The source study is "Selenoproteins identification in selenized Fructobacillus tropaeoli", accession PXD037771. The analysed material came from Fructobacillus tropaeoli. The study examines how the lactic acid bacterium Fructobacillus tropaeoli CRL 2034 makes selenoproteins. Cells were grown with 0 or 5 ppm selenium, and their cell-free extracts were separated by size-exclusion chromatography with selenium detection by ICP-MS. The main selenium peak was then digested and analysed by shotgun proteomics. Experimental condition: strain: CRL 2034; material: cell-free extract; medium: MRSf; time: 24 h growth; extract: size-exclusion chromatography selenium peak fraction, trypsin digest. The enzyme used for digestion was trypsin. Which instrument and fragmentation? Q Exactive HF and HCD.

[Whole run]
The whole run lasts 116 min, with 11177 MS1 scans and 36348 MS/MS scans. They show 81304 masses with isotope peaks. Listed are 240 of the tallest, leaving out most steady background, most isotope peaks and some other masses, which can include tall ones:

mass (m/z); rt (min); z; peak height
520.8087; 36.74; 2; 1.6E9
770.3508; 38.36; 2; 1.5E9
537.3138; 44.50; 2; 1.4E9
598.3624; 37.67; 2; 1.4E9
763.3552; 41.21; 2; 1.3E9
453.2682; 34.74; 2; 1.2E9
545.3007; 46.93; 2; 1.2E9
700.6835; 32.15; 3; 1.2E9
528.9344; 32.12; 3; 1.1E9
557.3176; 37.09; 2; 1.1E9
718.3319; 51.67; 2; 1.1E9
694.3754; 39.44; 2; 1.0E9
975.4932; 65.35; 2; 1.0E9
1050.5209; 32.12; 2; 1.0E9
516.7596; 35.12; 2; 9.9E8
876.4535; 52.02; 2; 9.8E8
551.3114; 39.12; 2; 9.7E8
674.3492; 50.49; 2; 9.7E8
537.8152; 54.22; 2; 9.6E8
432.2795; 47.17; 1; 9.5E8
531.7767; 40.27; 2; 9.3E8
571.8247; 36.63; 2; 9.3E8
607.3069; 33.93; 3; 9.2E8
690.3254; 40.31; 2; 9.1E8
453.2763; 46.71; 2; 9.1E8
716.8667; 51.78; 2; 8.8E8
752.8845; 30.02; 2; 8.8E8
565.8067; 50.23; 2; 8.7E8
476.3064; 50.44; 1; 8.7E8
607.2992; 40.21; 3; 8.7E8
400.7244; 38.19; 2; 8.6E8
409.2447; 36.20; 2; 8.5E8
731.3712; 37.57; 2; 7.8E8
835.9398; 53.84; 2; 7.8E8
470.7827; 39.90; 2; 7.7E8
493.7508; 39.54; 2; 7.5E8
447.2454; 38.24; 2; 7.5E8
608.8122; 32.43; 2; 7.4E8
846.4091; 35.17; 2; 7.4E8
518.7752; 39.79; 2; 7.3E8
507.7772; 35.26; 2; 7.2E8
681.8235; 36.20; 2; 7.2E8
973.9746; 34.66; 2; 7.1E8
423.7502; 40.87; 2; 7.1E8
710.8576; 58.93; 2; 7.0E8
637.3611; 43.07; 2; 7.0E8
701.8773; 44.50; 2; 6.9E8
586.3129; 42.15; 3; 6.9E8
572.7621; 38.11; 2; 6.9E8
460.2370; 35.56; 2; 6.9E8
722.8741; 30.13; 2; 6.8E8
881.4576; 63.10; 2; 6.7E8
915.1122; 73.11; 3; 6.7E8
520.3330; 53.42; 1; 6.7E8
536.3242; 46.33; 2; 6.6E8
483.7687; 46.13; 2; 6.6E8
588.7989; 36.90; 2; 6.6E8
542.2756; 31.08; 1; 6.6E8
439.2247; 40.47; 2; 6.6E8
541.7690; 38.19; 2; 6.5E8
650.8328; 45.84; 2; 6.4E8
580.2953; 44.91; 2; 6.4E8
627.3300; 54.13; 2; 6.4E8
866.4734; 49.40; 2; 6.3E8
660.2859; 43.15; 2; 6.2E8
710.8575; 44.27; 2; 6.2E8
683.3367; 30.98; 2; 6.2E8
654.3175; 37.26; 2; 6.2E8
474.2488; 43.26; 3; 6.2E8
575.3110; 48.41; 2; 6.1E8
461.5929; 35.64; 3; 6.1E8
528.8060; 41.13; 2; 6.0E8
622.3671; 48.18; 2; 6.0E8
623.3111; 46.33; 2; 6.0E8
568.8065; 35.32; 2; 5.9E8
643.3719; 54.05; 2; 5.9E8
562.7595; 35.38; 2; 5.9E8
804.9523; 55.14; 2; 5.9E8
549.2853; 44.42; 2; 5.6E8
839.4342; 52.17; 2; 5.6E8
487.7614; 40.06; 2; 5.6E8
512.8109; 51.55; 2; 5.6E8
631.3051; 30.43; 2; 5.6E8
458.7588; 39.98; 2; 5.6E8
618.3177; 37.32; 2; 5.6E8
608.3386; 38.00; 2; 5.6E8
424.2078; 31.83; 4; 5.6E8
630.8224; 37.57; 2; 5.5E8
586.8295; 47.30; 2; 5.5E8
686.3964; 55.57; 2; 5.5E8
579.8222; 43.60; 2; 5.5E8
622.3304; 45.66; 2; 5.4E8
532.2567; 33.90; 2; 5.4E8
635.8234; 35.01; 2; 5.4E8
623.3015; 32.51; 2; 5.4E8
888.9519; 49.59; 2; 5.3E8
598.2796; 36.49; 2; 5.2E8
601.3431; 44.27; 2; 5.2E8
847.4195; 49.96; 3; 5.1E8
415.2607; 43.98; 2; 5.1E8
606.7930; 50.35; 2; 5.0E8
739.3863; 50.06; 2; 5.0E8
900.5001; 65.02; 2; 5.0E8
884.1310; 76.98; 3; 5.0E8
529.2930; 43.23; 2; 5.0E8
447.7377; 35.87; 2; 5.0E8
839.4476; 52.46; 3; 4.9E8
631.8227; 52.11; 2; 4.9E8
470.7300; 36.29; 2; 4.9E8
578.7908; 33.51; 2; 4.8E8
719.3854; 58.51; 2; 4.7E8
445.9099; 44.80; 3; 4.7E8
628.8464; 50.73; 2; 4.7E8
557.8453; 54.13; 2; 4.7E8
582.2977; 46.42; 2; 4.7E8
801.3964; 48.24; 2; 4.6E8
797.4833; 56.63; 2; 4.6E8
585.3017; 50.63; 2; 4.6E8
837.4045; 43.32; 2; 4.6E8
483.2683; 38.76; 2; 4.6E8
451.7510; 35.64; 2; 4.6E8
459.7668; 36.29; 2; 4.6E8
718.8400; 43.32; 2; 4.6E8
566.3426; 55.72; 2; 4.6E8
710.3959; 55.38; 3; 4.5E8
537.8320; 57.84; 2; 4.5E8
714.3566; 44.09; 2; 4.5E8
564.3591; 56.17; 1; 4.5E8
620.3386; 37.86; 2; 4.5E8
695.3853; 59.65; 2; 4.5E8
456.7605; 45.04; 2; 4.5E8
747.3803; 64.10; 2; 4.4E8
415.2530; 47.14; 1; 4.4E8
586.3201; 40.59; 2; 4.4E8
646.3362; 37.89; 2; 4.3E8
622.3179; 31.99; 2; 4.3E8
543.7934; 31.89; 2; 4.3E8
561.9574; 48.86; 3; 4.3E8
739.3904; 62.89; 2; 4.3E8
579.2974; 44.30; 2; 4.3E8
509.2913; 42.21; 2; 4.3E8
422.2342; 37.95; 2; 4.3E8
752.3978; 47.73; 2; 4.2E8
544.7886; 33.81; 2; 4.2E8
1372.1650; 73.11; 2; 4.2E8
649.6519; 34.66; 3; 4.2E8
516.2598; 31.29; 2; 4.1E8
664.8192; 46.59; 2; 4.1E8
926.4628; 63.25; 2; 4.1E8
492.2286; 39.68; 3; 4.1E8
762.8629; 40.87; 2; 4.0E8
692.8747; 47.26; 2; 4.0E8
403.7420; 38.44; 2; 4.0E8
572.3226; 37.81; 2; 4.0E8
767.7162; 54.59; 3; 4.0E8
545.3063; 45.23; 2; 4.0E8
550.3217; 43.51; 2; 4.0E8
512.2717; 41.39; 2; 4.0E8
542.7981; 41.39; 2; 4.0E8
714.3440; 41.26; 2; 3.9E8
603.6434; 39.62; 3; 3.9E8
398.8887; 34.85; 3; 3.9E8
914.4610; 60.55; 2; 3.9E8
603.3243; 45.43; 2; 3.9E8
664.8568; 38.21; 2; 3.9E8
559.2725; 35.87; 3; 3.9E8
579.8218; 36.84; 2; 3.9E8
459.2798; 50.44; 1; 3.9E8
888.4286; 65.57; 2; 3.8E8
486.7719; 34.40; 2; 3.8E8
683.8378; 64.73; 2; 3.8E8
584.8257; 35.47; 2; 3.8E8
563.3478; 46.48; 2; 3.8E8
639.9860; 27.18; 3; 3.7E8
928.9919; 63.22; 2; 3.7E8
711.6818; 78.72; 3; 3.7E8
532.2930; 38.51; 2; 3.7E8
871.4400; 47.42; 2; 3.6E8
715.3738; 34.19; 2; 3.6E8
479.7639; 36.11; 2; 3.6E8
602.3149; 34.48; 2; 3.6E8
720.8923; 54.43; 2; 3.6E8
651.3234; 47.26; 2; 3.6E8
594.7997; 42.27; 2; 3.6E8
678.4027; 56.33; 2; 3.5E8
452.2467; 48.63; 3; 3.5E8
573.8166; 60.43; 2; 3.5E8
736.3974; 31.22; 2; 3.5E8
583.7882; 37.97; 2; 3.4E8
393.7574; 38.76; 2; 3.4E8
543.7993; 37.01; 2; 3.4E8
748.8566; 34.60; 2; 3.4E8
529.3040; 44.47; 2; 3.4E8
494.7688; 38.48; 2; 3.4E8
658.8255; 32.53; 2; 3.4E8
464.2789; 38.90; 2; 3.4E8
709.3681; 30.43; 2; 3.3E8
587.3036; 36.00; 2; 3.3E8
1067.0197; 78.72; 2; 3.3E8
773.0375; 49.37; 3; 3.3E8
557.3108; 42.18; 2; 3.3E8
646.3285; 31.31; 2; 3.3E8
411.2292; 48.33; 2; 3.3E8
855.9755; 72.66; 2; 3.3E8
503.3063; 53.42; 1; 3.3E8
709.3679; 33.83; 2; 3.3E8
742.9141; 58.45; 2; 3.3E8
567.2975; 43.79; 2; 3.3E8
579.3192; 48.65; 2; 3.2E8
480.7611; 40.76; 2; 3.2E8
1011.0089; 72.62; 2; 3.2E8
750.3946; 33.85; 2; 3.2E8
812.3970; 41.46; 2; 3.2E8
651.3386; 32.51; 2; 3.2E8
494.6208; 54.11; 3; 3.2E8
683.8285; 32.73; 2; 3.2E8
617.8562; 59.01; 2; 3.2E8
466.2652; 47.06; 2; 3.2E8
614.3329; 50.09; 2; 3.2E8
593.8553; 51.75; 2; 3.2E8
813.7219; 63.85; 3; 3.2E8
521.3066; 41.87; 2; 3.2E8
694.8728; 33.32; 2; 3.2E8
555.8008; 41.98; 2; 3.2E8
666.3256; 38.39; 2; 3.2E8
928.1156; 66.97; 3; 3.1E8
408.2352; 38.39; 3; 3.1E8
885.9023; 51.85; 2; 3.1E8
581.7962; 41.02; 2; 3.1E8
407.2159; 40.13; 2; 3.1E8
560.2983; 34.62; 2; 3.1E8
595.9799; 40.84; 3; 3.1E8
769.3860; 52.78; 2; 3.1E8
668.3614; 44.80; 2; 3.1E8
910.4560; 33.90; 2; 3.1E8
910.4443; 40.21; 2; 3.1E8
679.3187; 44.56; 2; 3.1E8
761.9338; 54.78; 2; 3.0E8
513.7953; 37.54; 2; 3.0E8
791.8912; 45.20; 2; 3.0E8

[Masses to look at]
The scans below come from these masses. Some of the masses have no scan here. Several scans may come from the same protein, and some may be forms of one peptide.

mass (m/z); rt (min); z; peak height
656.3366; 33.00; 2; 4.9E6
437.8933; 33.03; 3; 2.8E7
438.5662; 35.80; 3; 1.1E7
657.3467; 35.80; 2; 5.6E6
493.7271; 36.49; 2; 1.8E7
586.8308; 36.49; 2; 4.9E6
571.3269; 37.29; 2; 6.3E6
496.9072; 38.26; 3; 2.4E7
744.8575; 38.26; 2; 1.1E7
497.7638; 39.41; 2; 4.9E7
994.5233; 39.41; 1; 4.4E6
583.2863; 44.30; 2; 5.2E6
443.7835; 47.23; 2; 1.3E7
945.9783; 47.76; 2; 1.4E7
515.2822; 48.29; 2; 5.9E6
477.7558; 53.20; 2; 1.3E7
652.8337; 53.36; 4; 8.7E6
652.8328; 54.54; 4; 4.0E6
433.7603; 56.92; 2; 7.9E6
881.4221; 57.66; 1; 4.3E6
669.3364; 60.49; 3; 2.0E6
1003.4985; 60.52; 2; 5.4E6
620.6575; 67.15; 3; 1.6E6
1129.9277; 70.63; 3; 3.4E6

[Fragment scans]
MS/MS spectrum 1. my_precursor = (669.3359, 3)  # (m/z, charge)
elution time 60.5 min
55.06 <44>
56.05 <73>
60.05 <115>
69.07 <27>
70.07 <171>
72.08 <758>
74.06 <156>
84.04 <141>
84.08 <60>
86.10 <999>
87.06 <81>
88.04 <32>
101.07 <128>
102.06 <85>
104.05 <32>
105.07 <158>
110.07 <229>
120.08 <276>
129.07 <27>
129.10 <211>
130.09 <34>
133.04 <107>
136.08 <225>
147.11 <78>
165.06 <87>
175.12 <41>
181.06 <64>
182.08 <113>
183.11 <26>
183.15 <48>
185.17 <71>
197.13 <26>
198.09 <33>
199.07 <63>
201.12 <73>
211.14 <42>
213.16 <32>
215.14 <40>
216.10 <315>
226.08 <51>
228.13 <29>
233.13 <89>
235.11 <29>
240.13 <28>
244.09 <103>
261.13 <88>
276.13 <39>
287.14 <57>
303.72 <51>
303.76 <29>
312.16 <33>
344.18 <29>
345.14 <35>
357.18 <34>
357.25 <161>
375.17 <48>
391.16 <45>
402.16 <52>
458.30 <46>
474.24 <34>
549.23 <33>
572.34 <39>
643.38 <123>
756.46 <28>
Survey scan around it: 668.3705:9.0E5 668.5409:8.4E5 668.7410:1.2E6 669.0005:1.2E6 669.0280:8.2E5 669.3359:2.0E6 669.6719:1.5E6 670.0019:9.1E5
Fragment matches: 60.05 (a1), 70.07 (P immonium), 74.06 (y1^2+), 84.04 (E-H2O immonium), 84.08 (K-NH3 immonium), 86.10 (L/I immonium), 87.06 (N immonium), 88.04 (D immonium), 101.07 (Q immonium), 102.06 (E immonium), 120.08 (F immonium), 129.10 (y1-H2O), 130.09 (y1-NH3), 147.11 (y1), 183.15 (internal PL-CO), 197.13 (internal IT-H2O), 198.09 (b2-H2O), 199.07 (b2-NH3), 211.14 (internal PL), 215.14 (internal IT), 216.10 (b2), 244.09 (internal QD), 276.13 (internal FQ), 287.14 (b3), 345.14 (internal TNE), 357.18 (internal QDI), 357.25 (y3), 391.16 (internal DFQ), 402.16 (b4), 458.30 (y4), 549.23 (b5), 572.34 (y5), 643.38 (y6), 756.46 (y7)
Peptide call: SQADFQDITNELANTPLK picked at isotope +1
Confidence in the match: very high

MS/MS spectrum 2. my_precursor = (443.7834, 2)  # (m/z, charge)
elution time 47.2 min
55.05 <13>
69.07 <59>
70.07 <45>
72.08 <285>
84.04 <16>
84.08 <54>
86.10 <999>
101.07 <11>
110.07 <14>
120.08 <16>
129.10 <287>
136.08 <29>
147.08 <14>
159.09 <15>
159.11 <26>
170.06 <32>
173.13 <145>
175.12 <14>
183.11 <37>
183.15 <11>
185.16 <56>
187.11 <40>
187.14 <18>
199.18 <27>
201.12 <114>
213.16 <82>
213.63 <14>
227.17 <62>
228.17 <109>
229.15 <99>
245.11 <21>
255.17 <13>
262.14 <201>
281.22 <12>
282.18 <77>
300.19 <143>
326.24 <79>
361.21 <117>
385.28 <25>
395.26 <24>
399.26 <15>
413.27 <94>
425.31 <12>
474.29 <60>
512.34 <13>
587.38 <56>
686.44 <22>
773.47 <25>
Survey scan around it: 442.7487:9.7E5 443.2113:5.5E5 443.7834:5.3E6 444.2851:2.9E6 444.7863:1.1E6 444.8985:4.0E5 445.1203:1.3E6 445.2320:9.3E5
Fragment matches: 72.08 (V immonium), 84.08 (K-NH3 immonium), 86.10 (L/I immonium), 159.11 (internal SV-CO), 173.13 (a2), 183.11 (b2-H2O), 185.16 (internal VL-CO), 187.11 (internal SV), 199.18 (internal LI-CO), 201.12 (b2), 213.16 (internal VL), 227.17 (internal LI), 228.17 (internal VK), 245.11 (y2-NH3), 262.14 (y2), 282.18 (b3-H2O), 300.19 (b3), 326.24 (internal VLI), 361.21 (y3), 385.28 (a4), 395.26 (b4-H2O), 413.27 (b4), 425.31 (internal VLIV), 474.29 (y4), 587.38 (y5), 686.44 (y6), 773.47 (y7)
Peptide call: ISVLIVKD
Confidence in the match: very high

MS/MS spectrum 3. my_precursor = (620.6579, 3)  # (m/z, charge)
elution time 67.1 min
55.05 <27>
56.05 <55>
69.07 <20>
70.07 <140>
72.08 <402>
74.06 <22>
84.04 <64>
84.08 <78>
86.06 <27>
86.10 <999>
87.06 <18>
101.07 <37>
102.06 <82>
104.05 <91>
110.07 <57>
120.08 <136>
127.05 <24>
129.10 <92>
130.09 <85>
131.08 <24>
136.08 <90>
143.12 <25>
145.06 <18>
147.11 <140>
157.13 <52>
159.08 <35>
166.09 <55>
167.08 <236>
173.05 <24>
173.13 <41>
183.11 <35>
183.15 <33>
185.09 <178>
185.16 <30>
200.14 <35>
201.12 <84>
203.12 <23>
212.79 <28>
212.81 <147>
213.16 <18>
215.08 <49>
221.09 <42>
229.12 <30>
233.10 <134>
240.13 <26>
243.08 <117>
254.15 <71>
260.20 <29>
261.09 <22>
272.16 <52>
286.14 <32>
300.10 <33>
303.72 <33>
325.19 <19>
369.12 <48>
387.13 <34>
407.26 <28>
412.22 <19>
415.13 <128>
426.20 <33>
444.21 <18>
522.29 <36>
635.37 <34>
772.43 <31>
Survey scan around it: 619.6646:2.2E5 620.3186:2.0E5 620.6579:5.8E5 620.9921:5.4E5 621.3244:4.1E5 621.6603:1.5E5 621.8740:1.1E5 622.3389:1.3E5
Fragment matches: 74.06 (y1^2+), 84.04 (E-H2O immonium), 84.08 (K-NH3 immonium), 86.10 (L/I immonium), 102.06 (a1), 104.05 (M immonium), 110.07 (H immonium), 120.08 (F immonium), 129.10 (y1-H2O), 130.09 (y1-NH3), 131.08 (internal SA-CO), 145.06 (internal GD-CO), 147.11 (y1), 159.08 (internal SA), 173.05 (internal GD), 173.13 (internal LS-CO), 183.11 (internal LS-H2O), 201.12 (internal LS), 229.12 (internal DL), 233.10 (a2), 243.08 (b2-H2O), 254.15 (internal LSA-H2O), 260.20 (y2), 261.09 (b2), 272.16 (internal LSA), 286.14 (internal GDL), 300.10 (b3-H2O), 407.26 (y3), 415.13 (b4-H2O), 522.29 (y4), 635.37 (y5), 772.43 (y6)
Peptide call: EMGDLSAISALHLDFIK
Confidence in the match: high

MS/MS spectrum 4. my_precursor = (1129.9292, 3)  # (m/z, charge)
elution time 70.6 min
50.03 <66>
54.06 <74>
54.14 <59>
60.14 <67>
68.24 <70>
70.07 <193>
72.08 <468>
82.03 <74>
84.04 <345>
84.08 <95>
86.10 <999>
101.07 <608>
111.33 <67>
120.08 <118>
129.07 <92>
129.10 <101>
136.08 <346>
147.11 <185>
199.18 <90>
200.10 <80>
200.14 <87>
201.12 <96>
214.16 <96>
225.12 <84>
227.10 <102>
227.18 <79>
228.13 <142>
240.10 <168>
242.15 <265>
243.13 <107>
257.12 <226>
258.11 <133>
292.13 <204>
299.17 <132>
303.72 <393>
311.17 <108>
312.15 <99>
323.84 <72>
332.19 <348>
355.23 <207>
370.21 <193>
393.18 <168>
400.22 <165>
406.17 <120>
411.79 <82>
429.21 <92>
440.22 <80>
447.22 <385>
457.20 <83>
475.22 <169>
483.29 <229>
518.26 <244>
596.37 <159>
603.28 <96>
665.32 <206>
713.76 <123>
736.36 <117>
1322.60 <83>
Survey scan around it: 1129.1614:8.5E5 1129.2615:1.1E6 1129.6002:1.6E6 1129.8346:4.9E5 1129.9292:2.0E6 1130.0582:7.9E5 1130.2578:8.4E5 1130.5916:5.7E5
Fragment matches: 72.08 (V immonium), 84.04 (E-H2O immonium), 84.08 (K-NH3 immonium), 86.10 (L/I immonium), 101.07 (Q immonium), 120.08 (F immonium), 129.10 (y1-H2O), 147.11 (y1), 199.18 (a2), 200.10 (internal GAA), 227.18 (b2), 228.13 (internal VGA), 299.17 (internal GLQ), 332.19 (y3), 355.23 (b3), 370.21 (internal LQQ), 400.22 (internal TGLQ), 429.21 (y4-H2O), 447.22 (y4), 483.29 (b4), 518.26 (y5), 596.37 (b5), 665.32 (y6), 736.36 (y7)
Peptide call: ILQQLSQQSIEQVGAATGLQISDLQAFADGQK picked at isotope +2
Confidence in the match: high

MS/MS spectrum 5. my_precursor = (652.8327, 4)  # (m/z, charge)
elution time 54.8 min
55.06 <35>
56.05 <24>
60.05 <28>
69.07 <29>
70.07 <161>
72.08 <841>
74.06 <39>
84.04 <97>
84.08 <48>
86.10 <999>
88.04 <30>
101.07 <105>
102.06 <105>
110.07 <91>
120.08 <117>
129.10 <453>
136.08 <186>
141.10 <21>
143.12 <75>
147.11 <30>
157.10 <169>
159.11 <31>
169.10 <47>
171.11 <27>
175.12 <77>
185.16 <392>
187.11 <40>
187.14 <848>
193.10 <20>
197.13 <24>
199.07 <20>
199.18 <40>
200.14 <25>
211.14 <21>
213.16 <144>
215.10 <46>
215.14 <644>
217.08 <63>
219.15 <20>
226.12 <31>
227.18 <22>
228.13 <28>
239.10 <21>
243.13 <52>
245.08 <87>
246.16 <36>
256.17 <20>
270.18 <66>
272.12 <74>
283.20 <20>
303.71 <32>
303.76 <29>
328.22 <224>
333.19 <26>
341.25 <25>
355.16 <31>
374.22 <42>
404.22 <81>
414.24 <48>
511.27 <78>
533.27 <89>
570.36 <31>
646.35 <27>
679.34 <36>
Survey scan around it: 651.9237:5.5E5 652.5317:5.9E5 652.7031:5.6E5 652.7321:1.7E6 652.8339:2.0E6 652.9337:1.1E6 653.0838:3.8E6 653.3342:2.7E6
Fragment matches: 60.05 (S immonium), 72.08 (V immonium), 74.06 (a1), 84.04 (E-H2O immonium), 86.10 (L/I immonium), 88.04 (D immonium), 101.07 (Q immonium), 102.06 (E immonium), 110.07 (H immonium), 129.10 (internal VG-CO), 136.08 (Y immonium), 157.10 (internal VG), 175.12 (y1), 185.16 (internal LV-CO), 187.11 (internal VD-CO), 187.14 (a2), 197.13 (b2-H2O), 199.07 (internal ES-H2O), 199.18 (internal IL-CO), 213.16 (internal LV), 215.10 (internal VD), 215.14 (b2), 217.08 (internal ES), 227.18 (internal IL), 245.08 (internal DE), 246.16 (y2), 256.17 (internal VGV), 270.18 (internal LVG), 272.12 (internal GVD), 328.22 (b3), 374.22 (y3), 511.27 (y4)
Peptide call: TILVGVDESEQGYHALSNAIHQAR
Confidence in the match: high

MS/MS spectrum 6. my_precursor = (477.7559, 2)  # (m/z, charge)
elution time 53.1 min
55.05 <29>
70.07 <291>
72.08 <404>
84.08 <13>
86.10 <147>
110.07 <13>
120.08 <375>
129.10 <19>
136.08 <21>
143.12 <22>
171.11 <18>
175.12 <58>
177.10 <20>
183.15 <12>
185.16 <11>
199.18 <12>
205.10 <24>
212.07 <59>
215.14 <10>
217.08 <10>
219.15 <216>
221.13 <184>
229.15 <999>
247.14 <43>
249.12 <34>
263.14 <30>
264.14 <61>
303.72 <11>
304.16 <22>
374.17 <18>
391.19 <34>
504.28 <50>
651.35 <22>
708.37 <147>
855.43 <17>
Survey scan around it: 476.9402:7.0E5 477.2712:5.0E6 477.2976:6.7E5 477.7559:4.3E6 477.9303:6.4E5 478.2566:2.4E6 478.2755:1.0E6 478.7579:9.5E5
Fragment matches: 72.08 (V immonium), 86.10 (L/I immonium), 120.08 (F immonium), 175.12 (y1), 177.10 (internal FG-CO), 205.10 (internal FG), 217.08 (internal SE), 219.15 (a2), 247.14 (b2), 304.16 (b3), 374.17 (y3-NH3), 391.19 (y3), 504.28 (y4), 651.35 (b6), 708.37 (y6), 855.43 (y7)
Peptide call: VFGFLSER
Confidence in the match: very high

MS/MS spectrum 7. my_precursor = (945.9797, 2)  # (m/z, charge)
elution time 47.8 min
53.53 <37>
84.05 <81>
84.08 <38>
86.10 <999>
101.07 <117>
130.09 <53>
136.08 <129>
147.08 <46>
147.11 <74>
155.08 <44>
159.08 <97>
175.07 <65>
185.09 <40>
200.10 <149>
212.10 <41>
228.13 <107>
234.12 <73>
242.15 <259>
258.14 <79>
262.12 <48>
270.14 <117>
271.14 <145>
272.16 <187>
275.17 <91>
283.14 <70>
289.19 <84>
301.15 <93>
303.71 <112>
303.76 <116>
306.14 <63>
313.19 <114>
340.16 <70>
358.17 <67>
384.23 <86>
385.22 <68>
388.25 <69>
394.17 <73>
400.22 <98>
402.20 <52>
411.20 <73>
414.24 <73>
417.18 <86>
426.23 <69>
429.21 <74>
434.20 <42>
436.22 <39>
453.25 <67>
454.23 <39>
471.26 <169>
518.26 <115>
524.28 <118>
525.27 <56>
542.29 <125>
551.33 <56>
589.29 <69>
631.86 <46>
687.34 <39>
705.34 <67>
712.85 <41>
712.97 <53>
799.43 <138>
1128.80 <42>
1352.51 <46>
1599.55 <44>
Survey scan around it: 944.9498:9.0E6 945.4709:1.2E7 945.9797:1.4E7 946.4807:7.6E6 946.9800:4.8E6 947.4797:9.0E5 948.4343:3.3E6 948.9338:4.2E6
Fragment matches: 84.05 (Q-NH3 immonium), 84.08 (K-NH3 immonium), 86.10 (L/I immonium), 101.07 (a2), 130.09 (y1-NH3), 147.11 (y1), 200.10 (b3), 258.14 (y2-NH3), 272.16 (internal TGL), 275.17 (y2), 283.14 (b4-H2O), 301.15 (b4), 313.19 (internal LQA), 340.16 (b5-H2O), 358.17 (b5), 400.22 (internal TGLQ), 429.21 (y4-H2O), 453.25 (b6-H2O), 471.26 (b6), 518.26 (y5), 799.43 (b9)
Peptide call: GAATGLQISDLQAFADGQK
Confidence in the match: high

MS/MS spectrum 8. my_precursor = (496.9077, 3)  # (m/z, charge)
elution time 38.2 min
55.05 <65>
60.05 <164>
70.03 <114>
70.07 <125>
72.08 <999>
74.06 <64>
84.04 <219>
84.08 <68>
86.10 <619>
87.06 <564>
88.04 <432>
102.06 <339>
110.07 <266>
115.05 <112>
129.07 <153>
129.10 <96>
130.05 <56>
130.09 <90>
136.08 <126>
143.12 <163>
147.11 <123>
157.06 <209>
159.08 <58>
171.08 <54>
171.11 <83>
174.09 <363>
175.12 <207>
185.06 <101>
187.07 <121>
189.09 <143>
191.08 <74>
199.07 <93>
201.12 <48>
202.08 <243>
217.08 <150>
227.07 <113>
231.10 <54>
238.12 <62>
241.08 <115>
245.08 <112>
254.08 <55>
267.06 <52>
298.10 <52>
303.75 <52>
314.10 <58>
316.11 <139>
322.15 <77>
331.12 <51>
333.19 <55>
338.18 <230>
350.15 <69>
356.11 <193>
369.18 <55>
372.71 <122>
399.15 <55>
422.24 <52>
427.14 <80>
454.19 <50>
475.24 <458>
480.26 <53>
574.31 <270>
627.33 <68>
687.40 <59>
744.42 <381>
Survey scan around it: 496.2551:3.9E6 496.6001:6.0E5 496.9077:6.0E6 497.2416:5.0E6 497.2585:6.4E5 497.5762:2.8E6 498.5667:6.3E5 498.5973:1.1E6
Fragment matches: 60.05 (S immonium), 72.08 (V immonium), 84.04 (E-H2O immonium), 86.10 (L/I immonium), 87.06 (a1), 88.04 (D immonium), 102.06 (E immonium), 110.07 (H immonium), 136.08 (Y immonium), 143.12 (internal AV-CO), 159.08 (internal DA-CO), 171.11 (internal AV), 174.09 (a2), 175.12 (y1), 185.06 (b2-NH3), 187.07 (internal DA), 189.09 (internal SE-CO), 199.07 (internal SE-H2O), 202.08 (b2), 217.08 (internal SE), 227.07 (internal ED-H2O), 238.12 (y3^2+), 245.08 (internal ED), 298.10 (internal EDA-H2O), 314.10 (b3-NH3), 316.11 (internal EDA), 331.12 (b3), 338.18 (y2), 372.71 (y6^2+), 422.24 (y7^2+), 475.24 (y3), 574.31 (y4), 687.40 (y5), 744.42 (y6)
Peptide call: NSEEDAVGLVHYR
Confidence in the match: very high

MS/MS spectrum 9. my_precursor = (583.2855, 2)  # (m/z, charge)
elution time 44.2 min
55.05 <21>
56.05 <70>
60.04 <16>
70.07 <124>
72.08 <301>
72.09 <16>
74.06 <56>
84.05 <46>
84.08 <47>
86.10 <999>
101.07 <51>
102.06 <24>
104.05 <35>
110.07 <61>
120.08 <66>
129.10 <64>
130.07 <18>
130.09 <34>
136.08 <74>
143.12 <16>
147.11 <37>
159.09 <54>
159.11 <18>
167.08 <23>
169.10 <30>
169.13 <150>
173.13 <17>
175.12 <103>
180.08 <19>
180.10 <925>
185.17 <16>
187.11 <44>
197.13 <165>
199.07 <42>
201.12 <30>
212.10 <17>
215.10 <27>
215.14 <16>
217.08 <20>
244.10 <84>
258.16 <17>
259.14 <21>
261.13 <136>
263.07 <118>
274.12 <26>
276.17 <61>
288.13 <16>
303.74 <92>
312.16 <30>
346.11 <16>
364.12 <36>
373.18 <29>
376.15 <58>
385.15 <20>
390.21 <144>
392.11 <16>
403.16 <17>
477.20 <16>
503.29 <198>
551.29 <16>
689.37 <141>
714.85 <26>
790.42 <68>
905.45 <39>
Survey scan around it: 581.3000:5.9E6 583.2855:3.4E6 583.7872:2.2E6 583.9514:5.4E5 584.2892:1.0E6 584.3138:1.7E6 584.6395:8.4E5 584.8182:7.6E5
Fragment matches: 74.06 (T immonium), 86.10 (L/I immonium), 104.05 (M immonium), 159.09 (W immonium), 175.12 (y1), 197.13 (b2-CH4SO), 259.14 (y2-NH3), 261.13 (b2), 276.17 (y2), 312.16 (b3-CH4SO), 346.11 (internal M(ox)DT-H2O), 364.12 (internal M(ox)DT), 373.18 (y3-NH3), 376.15 (b3), 385.15 (internal DTW-H2O), 390.21 (y3), 403.16 (internal DTW), 477.20 (b4), 503.29 (y4), 551.29 (prec-CH4SO^2+), 689.37 (y5), 790.42 (y6), 905.45 (y7)
Peptide call: LM(ox)DTWLNTR
Confidence in the match: very high

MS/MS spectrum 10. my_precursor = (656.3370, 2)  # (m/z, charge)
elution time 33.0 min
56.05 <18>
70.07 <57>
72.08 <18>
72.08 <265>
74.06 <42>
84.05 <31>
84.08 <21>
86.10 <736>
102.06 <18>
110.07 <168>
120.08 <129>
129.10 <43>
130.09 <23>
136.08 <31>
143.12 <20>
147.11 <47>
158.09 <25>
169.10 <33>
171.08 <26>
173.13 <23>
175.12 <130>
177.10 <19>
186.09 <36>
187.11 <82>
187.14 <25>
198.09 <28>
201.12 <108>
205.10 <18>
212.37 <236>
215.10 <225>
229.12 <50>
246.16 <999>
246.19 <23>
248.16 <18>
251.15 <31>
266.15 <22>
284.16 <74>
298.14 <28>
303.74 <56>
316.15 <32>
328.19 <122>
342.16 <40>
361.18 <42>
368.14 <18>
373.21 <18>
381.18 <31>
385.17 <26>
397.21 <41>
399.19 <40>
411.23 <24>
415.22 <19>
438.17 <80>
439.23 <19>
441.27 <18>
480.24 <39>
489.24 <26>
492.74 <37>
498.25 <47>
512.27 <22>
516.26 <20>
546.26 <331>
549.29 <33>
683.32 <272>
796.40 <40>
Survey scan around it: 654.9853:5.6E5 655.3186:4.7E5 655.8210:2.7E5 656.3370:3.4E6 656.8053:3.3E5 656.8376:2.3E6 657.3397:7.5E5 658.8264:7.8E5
Fragment matches: 72.08 (V immonium), 74.06 (T immonium), 84.05 (Q-NH3 immonium), 86.10 (L/I immonium), 110.07 (H immonium), 158.09 (y1-NH3), 173.13 (internal LS-CO), 175.12 (y1), 186.09 (internal GQ), 187.11 (a2), 201.12 (internal LS), 215.10 (b2), 229.12 (internal DL), 246.16 (y2), 251.15 (internal LH), 298.14 (internal DLS-H2O), 316.15 (internal DLS), 328.19 (b3), 342.16 (y6^2+), 361.18 (y3), 397.21 (b4-H2O), 415.22 (b4), 438.17 (internal HGQD), 489.24 (y4), 492.74 (y9^2+), 498.25 (b5-H2O), 516.26 (b5), 546.26 (y5), 549.29 (y10^2+), 683.32 (y6), 796.40 (y7)
Peptide call: VDLSTLHGQDAR
Confidence in the match: very high

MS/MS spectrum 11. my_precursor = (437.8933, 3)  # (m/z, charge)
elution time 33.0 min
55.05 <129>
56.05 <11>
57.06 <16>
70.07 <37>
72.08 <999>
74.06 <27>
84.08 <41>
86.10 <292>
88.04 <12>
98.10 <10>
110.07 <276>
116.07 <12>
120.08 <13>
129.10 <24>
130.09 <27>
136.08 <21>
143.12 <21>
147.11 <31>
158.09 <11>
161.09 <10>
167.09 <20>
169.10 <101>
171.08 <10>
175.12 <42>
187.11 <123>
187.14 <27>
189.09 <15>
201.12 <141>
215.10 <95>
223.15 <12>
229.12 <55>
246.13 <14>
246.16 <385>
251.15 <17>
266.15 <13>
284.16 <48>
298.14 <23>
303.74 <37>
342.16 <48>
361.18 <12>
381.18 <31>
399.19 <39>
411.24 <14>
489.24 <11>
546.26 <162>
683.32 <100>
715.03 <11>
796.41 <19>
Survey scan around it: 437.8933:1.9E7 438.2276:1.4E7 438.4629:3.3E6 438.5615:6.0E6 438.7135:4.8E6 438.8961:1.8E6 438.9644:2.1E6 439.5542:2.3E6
Same neutral mass as scan 10, in a different charge state and at about the same time. Recurring here: that scan's y1, y2, y3, y4, y5, y6, y6^2+ and y7.
Fragment matches: 72.08 (V immonium), 74.06 (T immonium), 86.10 (L/I immonium), 88.04 (D immonium), 110.07 (H immonium), 158.09 (y1-NH3), 161.09 (internal ST-CO), 171.08 (internal ST-H2O), 175.12 (y1), 187.11 (a2), 189.09 (internal ST), 201.12 (internal LS), 215.10 (b2), 223.15 (internal LH-CO), 229.12 (internal DL), 246.16 (y2), 251.15 (internal LH), 342.16 (y6^2+), 361.18 (y3), 489.24 (y4), 546.26 (y5), 683.32 (y6), 796.41 (y7)
Peptide call: VDLSTLHGQDAR
Confidence in the match: very high

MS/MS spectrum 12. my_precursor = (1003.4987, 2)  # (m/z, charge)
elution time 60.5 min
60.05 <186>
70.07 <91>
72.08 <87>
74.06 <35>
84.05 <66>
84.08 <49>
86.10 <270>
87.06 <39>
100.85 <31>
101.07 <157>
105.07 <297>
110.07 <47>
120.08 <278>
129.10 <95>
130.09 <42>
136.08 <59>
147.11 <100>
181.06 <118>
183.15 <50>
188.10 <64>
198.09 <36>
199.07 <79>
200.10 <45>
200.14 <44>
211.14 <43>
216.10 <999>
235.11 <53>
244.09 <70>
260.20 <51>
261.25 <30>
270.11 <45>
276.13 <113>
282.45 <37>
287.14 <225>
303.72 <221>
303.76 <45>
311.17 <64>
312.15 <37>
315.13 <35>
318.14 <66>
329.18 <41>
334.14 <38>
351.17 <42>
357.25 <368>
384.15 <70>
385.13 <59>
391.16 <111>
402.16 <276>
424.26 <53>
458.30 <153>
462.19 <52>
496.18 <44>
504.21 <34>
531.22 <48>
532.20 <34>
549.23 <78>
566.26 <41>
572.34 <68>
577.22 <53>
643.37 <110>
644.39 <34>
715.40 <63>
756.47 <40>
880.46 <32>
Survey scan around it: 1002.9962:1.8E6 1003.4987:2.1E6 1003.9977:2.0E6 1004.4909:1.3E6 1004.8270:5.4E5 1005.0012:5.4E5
Fragment matches: 60.05 (a1), 70.07 (P immonium), 74.06 (T immonium), 84.05 (E-H2O immonium), 84.08 (K-NH3 immonium), 86.10 (L/I immonium), 87.06 (N immonium), 101.07 (Q immonium), 120.08 (F immonium), 129.10 (y1-H2O), 130.09 (y1-NH3), 147.11 (y1), 183.15 (internal PL-CO), 188.10 (a2), 198.09 (b2-H2O), 199.07 (b2-NH3), 200.10 (internal QA), 211.14 (internal PL), 216.10 (b2), 244.09 (internal QD), 260.20 (y2), 270.11 (b3-NH3), 276.13 (internal FQ), 287.14 (b3), 311.17 (internal ITN-H2O), 315.13 (internal QAD), 329.18 (internal ITN), 334.14 (internal ADF), 357.25 (y3), 384.15 (b4-H2O), 385.13 (b4-NH3), 391.16 (internal DFQ), 402.16 (b4), 458.30 (y4), 462.19 (internal QADF), 531.22 (b5-H2O), 532.20 (b5-NH3), 549.23 (b5), 572.34 (y5), 643.37 (y6), 756.47 (y7)
Peptide call: SQADFQDITNELANTPLK picked at isotope +1
Confidence in the match: very high

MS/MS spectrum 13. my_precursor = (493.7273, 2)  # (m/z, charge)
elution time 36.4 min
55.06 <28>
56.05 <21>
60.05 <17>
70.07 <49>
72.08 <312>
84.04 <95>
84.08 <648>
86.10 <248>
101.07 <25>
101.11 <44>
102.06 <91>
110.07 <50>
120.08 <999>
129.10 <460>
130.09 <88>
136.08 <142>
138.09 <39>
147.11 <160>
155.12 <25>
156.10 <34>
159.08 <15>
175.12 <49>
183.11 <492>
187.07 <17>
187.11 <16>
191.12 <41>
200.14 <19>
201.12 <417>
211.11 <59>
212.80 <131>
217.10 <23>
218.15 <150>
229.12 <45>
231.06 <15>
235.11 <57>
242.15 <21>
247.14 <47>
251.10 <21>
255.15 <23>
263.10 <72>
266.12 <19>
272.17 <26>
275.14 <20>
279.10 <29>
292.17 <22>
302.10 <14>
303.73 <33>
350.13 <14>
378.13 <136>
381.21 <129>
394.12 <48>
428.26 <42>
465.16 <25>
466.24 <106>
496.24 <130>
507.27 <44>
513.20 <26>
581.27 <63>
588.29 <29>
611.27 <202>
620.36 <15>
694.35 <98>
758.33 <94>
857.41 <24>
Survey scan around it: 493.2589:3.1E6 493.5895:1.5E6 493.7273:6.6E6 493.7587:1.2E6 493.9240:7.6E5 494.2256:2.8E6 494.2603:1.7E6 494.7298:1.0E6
Fragment matches: 72.08 (V immonium), 84.04 (E-H2O immonium), 84.08 (K-NH3 immonium), 101.11 (K immonium), 102.06 (a1), 120.08 (F immonium), 129.10 (y1-H2O), 130.09 (y1-NH3), 136.08 (Y immonium), 147.11 (y1), 200.14 (y2-H2O), 201.12 (a2), 211.11 (b2-H2O), 218.15 (y2), 229.12 (b2), 231.06 (internal DD), 235.11 (internal YA), 247.14 (internal VF), 251.10 (internal DY-CO), 263.10 (internal FD), 279.10 (internal DY), 350.13 (internal DYA), 378.13 (internal FDD), 381.21 (y3), 394.12 (internal DDY), 465.16 (internal DDYA), 496.24 (y4), 611.27 (y5), 758.33 (y6), 857.41 (y7)
Peptide call: EVFDDYAK
Confidence in the match: very high

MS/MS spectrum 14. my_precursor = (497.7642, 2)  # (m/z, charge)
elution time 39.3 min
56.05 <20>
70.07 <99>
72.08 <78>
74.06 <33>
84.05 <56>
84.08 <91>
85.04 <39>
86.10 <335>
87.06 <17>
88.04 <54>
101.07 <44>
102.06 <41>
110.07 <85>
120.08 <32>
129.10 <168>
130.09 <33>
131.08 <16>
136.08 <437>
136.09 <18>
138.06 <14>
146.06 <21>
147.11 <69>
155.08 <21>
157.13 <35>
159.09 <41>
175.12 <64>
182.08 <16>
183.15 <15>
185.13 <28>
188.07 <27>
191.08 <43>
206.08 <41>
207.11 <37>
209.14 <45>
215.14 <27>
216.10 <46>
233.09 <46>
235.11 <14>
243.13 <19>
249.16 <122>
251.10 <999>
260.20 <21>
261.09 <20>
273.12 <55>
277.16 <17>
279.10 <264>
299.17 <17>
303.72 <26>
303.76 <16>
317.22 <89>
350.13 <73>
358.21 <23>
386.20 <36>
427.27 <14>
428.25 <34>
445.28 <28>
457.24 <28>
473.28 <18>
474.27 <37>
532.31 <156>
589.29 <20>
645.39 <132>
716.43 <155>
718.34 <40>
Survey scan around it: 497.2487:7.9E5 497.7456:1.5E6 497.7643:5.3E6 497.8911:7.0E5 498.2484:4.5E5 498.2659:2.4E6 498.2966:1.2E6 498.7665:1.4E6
Fragment matches: 84.05 (Q-NH3 immonium), 84.08 (K-NH3 immonium), 86.10 (L/I immonium), 88.04 (a1), 101.07 (Q immonium), 129.10 (y1-H2O), 130.09 (y1-NH3), 136.08 (Y immonium), 147.11 (y1), 157.13 (internal AL-CO), 185.13 (internal AL), 207.11 (internal YA-CO), 216.10 (internal SQ), 235.11 (internal YA), 251.10 (a2), 260.20 (y2), 261.09 (b2-H2O), 273.12 (internal SQG), 279.10 (b2), 299.17 (internal QGL), 317.22 (y3), 350.13 (b3), 386.20 (internal LSQG), 427.27 (y4-H2O), 428.25 (y4-NH3), 445.28 (y4), 532.31 (y5), 645.39 (y6), 716.43 (y7)
Peptide call: DYALSQGLK
Confidence in the match: very high

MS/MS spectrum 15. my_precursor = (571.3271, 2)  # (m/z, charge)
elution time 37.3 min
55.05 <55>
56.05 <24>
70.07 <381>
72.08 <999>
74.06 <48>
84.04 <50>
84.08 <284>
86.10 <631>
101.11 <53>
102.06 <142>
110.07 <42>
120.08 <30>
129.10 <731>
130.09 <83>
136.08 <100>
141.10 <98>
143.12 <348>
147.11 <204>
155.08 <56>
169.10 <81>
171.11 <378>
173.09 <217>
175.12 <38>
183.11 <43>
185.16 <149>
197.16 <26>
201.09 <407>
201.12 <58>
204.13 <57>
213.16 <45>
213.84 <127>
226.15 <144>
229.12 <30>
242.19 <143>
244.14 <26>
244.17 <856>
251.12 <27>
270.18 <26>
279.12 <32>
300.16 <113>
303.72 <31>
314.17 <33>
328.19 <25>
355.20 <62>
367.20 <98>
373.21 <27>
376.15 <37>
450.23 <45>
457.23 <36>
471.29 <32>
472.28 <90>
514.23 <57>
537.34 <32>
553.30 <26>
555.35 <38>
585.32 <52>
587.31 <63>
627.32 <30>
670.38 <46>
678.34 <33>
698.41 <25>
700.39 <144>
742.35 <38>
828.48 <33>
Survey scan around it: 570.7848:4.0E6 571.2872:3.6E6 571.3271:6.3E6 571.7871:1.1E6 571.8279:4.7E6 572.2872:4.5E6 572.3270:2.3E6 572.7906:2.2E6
Fragment matches: 70.07 (P immonium), 72.08 (V immonium), 84.04 (E-H2O immonium), 84.08 (K-NH3 immonium), 86.10 (L/I immonium), 101.11 (K immonium), 102.06 (E immonium), 129.10 (y1-H2O), 130.09 (y1-NH3), 147.11 (y1), 173.09 (a2), 201.09 (b2), 226.15 (y2-H2O), 229.12 (internal LD), 242.19 (internal LK), 244.17 (y2), 314.17 (b3), 328.19 (internal LDV), 355.20 (y3-H2O), 373.21 (y3), 457.23 (internal LDVE), 471.29 (y8^2+), 472.28 (y4), 537.34 (b5-H2O), 555.35 (b5), 587.31 (y5), 670.38 (b6), 700.39 (y6), 828.48 (y7)
Peptide call: AELKLDVEPK
Confidence in the match: very high
Probably mixed in: VAEVDIM(ox)YGK/2 at m/z 570.78, with 171.11 (b2), 204.13 (y2), 300.16 (b3), 367.20 (y3), 514.23 (y4), 627.32 (y5), 742.35 (y6)

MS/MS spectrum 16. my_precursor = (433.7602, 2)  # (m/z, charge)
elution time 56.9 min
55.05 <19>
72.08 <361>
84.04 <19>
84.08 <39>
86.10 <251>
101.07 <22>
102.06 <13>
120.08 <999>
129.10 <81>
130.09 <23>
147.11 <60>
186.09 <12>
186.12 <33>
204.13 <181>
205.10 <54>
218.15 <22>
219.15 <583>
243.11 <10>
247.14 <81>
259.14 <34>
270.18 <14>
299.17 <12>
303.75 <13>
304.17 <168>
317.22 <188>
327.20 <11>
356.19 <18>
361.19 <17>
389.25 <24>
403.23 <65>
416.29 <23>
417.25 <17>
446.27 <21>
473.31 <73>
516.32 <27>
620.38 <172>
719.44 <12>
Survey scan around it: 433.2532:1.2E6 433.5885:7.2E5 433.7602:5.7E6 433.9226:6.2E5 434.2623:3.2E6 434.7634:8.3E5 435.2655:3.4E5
Fragment matches: 72.08 (V immonium), 84.08 (K-NH3 immonium), 86.10 (L/I immonium), 120.08 (F immonium), 129.10 (y1-H2O), 130.09 (y1-NH3), 147.11 (y1), 186.12 (y2-H2O), 204.13 (y2), 205.10 (internal FG), 219.15 (a2), 247.14 (b2), 270.18 (internal GVL), 304.17 (internal VFG), 317.22 (y3), 327.20 (internal GVLG), 416.29 (y4), 417.25 (internal FGVL), 473.31 (y5), 620.38 (y6), 719.44 (y7)
Peptide call: FVFGVLGK
Confidence in the match: very high

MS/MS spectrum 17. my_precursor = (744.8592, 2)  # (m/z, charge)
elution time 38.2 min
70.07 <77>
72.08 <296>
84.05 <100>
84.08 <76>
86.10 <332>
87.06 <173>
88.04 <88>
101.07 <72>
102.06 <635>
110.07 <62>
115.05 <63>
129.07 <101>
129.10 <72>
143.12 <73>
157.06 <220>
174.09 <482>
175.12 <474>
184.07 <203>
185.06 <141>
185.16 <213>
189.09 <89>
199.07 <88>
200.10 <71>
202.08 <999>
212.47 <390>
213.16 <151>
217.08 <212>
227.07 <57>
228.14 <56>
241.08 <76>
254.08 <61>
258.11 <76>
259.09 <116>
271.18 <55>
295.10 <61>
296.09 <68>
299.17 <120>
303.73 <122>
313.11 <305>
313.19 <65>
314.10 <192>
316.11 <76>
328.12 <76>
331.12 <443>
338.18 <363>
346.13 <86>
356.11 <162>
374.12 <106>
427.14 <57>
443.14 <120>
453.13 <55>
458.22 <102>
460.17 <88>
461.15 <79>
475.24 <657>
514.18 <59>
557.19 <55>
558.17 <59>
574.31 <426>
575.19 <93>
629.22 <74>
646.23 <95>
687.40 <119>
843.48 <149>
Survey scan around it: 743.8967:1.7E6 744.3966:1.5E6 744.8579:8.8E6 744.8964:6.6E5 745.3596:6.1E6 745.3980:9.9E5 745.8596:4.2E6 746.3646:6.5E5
Same neutral mass as scan 8, at another charge and at about the same time. Shared peaks include that scan's b2, b3, y1, y2, y3, y4 and y5.
Fragment matches: 72.08 (V immonium), 84.05 (E-H2O immonium), 86.10 (L/I immonium), 87.06 (a1), 88.04 (D immonium), 102.06 (E immonium), 110.07 (H immonium), 174.09 (a2), 175.12 (y1), 184.07 (b2-H2O), 185.06 (b2-NH3), 185.16 (internal LV-CO), 189.09 (internal SE-CO), 199.07 (internal SE-H2O), 202.08 (b2), 213.16 (internal LV), 217.08 (internal SE), 228.14 (internal AVG), 241.08 (internal EE-H2O), 259.09 (internal EE), 313.11 (b3-H2O), 314.10 (b3-NH3), 316.11 (internal EDA), 328.12 (internal SEE-H2O), 331.12 (b3), 338.18 (y2), 346.13 (internal SEE), 356.11 (internal EED-H2O), 374.12 (internal EED), 443.14 (b4-NH3), 458.22 (y3-NH3), 460.17 (b4), 461.15 (internal SEED), 475.24 (y3), 557.19 (b5-H2O), 558.17 (b5-NH3), 574.31 (y4), 575.19 (b5), 646.23 (b6), 687.40 (y5), 843.48 (y7)
Peptide call: NSEEDAVGLVHYR
Confidence in the match: very high

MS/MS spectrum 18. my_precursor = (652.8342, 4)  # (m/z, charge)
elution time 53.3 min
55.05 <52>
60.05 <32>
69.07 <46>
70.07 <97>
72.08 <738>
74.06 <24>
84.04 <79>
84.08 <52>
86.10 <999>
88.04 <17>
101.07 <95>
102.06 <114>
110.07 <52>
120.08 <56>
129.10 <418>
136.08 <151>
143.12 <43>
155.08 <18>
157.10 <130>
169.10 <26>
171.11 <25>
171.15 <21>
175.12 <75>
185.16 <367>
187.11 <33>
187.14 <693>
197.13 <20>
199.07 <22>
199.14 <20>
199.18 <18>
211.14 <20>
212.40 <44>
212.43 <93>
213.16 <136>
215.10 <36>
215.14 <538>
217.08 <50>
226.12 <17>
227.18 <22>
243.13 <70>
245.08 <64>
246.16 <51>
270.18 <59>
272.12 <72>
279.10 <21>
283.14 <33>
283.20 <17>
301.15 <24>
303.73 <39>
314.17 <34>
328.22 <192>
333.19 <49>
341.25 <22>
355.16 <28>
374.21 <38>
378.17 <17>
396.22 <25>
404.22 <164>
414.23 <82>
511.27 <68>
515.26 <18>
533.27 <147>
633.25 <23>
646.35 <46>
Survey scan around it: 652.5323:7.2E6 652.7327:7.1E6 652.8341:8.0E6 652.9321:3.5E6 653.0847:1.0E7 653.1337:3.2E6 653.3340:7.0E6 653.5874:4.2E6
The same precursor as scan 5. Recurring here: that scan's b2, b3, y1, y2, y3 and y4.
Fragment matches: 60.05 (S immonium), 72.08 (V immonium), 74.06 (a1), 84.04 (E-H2O immonium), 86.10 (L/I immonium), 88.04 (D immonium), 101.07 (Q immonium), 102.06 (E immonium), 110.07 (H immonium), 129.10 (internal VG-CO), 136.08 (Y immonium), 157.10 (internal VG), 175.12 (y1), 185.16 (internal LV-CO), 187.11 (internal VD-CO), 187.14 (a2), 197.13 (b2-H2O), 199.07 (internal ES-H2O), 199.18 (internal IL-CO), 213.16 (internal LV), 215.10 (internal VD), 215.14 (b2), 217.08 (internal ES), 227.18 (internal IL), 245.08 (internal DE), 246.16 (y2), 270.18 (internal LVG), 272.12 (internal GVD), 328.22 (b3), 374.21 (y3), 511.27 (y4)
Peptide call: TILVGVDESEQGYHALSNAIHQAR
Confidence in the match: high

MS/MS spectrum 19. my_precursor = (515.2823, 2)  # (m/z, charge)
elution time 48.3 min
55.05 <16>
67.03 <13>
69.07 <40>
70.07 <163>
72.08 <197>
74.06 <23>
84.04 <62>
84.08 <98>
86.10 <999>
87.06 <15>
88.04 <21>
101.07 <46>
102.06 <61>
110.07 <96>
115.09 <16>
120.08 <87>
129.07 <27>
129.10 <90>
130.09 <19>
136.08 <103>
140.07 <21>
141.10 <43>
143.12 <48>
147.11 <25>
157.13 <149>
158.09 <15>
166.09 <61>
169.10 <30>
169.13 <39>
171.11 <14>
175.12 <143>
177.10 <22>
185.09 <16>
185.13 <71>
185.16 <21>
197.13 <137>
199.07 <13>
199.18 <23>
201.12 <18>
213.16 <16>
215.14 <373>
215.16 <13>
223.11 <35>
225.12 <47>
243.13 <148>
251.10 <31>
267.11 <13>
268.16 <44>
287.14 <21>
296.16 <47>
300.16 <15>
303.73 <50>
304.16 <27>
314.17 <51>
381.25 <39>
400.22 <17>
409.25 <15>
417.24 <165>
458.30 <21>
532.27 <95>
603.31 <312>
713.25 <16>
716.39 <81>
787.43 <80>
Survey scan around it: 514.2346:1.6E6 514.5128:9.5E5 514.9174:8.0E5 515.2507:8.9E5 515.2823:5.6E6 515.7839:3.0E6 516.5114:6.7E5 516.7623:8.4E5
Fragment matches: 84.04 (E-H2O immonium), 86.10 (L/I immonium), 88.04 (D immonium), 102.06 (a1), 157.13 (internal LA-CO), 158.09 (y1-NH3), 175.12 (y1), 185.13 (internal LA), 215.14 (a2), 225.12 (b2-H2O), 243.13 (b2), 287.14 (y2-NH3), 296.16 (b3-H2O), 300.16 (internal IAD), 304.16 (y2), 314.17 (b3), 400.22 (y3-NH3), 409.25 (b4-H2O), 417.24 (y3), 532.27 (y4), 603.31 (y5), 716.39 (y6), 787.43 (y7)
Peptide call: ELAIADLER
Confidence in the match: very high

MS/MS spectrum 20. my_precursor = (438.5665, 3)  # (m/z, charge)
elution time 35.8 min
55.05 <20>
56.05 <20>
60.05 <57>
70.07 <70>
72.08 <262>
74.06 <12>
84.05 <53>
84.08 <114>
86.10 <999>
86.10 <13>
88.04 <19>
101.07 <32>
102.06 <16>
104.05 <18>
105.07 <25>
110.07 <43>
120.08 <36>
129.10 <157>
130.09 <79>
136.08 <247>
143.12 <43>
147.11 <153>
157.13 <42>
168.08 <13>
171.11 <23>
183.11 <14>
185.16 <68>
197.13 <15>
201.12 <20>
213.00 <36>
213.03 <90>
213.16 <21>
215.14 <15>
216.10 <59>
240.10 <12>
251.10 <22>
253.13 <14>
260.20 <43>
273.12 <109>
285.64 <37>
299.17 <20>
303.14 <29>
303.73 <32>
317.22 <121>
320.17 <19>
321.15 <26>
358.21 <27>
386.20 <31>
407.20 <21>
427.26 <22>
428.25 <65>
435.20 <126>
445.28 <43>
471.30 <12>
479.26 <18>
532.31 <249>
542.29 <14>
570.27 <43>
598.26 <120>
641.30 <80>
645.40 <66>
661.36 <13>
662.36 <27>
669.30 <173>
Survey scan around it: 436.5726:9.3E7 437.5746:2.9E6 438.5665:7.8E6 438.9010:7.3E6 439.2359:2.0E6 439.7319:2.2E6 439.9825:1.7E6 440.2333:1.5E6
Relative to scan 14, the neutral mass is about 319.16 Da heavier. The peaks in common include scan 14's y1, y2, y3, y4, y5 and y6. Moved by the same mass: that scan's b2 to 598.26 (b4 here), b3 to 669.30 (b5 here).
Fragment matches: 60.05 (S immonium), 74.06 (y1^2+), 84.05 (Q-NH3 immonium), 84.08 (K-NH3 immonium), 86.10 (L/I immonium), 88.04 (D immonium), 101.07 (Q immonium), 129.10 (y1-H2O), 130.09 (y1-NH3), 136.08 (Y immonium), 143.12 (internal GL-CO), 147.11 (y1), 171.11 (internal GL), 183.11 (internal LS-H2O), 201.12 (internal LS), 216.10 (internal SQ), 260.20 (y2), 273.12 (internal SQG), 299.17 (internal QGL), 303.14 (b2-NH3), 317.22 (y3), 320.17 (b2), 386.20 (internal LSQG), 407.20 (a3), 427.26 (y4-H2O), 428.25 (y4-NH3), 435.20 (b3), 445.28 (y4), 532.31 (y5), 598.26 (b4), 641.30 (a5), 645.40 (y6), 669.30 (b5)
Peptide call: YRDYALSQGLK
Confidence in the match: very high

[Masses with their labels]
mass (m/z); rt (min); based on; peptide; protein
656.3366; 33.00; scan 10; VDLSTLHGQDAR; LPS:glycosyltransferase (RfaJ) (A0ABN9YMX2)
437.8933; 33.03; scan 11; VDLSTLHGQDAR; LPS:glycosyltransferase (RfaJ) (A0ABN9YMX2)
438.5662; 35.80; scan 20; YRDYALSQGLK; UspA family (UspA) (A0A3F3HB29)
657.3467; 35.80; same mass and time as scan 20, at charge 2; YRDYALSQGLK; UspA family (UspA) (A0A3F3HB29)
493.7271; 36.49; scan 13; EVFDDYAK; LPS:glycosyltransferase (RfaJ) (A0ABN9YMX2)
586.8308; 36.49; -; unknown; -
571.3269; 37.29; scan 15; AELKLDVEPK; UspA family (UspA) (A0A3F3HB29)
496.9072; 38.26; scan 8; NSEEDAVGLVHYR; LPS:glycosyltransferase (RfaJ) (A0ABN9YMX2)
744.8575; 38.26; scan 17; NSEEDAVGLVHYR; LPS:glycosyltransferase (RfaJ) (A0ABN9YMX2)
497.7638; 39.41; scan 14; DYALSQGLK; UspA family (UspA) (A0A3F3HB29)
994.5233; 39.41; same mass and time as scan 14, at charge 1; DYALSQGLK; UspA family (UspA) (A0A3F3HB29)
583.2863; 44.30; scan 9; LM(ox)DTWLNTR; LPS:glycosyltransferase (RfaJ) (A0ABN9YMX2)
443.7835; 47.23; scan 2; ISVLIVKD; UspA family (UspA) (A0A3F3HB29)
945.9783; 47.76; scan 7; GAATGLQISDLQAFADGQK; XRE family transcriptional regulator (A0A3F3H0U1)
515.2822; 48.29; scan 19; ELAIADLER; XRE family transcriptional regulator (A0A3F3H0U1)
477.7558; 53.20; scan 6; VFGFLSER; LPS:glycosyltransferase (RfaJ) (A0ABN9YMX2)
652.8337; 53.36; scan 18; TILVGVDESEQGYHALSNAIHQAR; UspA family (UspA) (A0A3F3HB29)
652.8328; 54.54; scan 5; TILVGVDESEQGYHALSNAIHQAR; UspA family (UspA) (A0A3F3HB29)
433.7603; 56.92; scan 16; FVFGVLGK; LPS:glycosyltransferase (RfaJ) (A0ABN9YMX2)
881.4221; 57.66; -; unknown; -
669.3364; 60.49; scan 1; SQADFQDITNELANTPLK picked at isotope +1; XRE family transcriptional regulator (A0A3F3H0U1)
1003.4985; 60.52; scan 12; SQADFQDITNELANTPLK picked at isotope +1; XRE family transcriptional regulator (A0A3F3H0U1)
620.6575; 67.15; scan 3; EMGDLSAISALHLDFIK; UspA family (UspA) (A0A3F3HB29)
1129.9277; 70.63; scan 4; ILQQLSQQSIEQVGAATGLQISDLQAFADGQK picked at isotope +2; XRE family transcriptional regulator (A0A3F3H0U1)

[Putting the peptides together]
- Scans 1, 4, 7, 12 and 19: 4 peptides of XRE family transcriptional regulator (FTRO_0012280, A0A3F3H0U1). These scans cover residues 6-46 and 165-182 of its 186 residues.
- Scans 2, 3, 5, 14, 15, 18 and 20: 6 peptides of UspA family (UspA) (FTRO_0041420, A0A3F3HB29). These scans cover residues 2-11, 15-38, 51-67, 80-90 and 146-153 of its 153 residues.
- Scans 6, 8, 9, 10, 11, 13, 16 and 17: 6 peptides of LPS:glycosyltransferase (RfaJ) (R53137_KAKDMLNK_00474, A0ABN9YMX2). These scans cover residues 64-76, 169-184 and 189-217 of its 256 residues.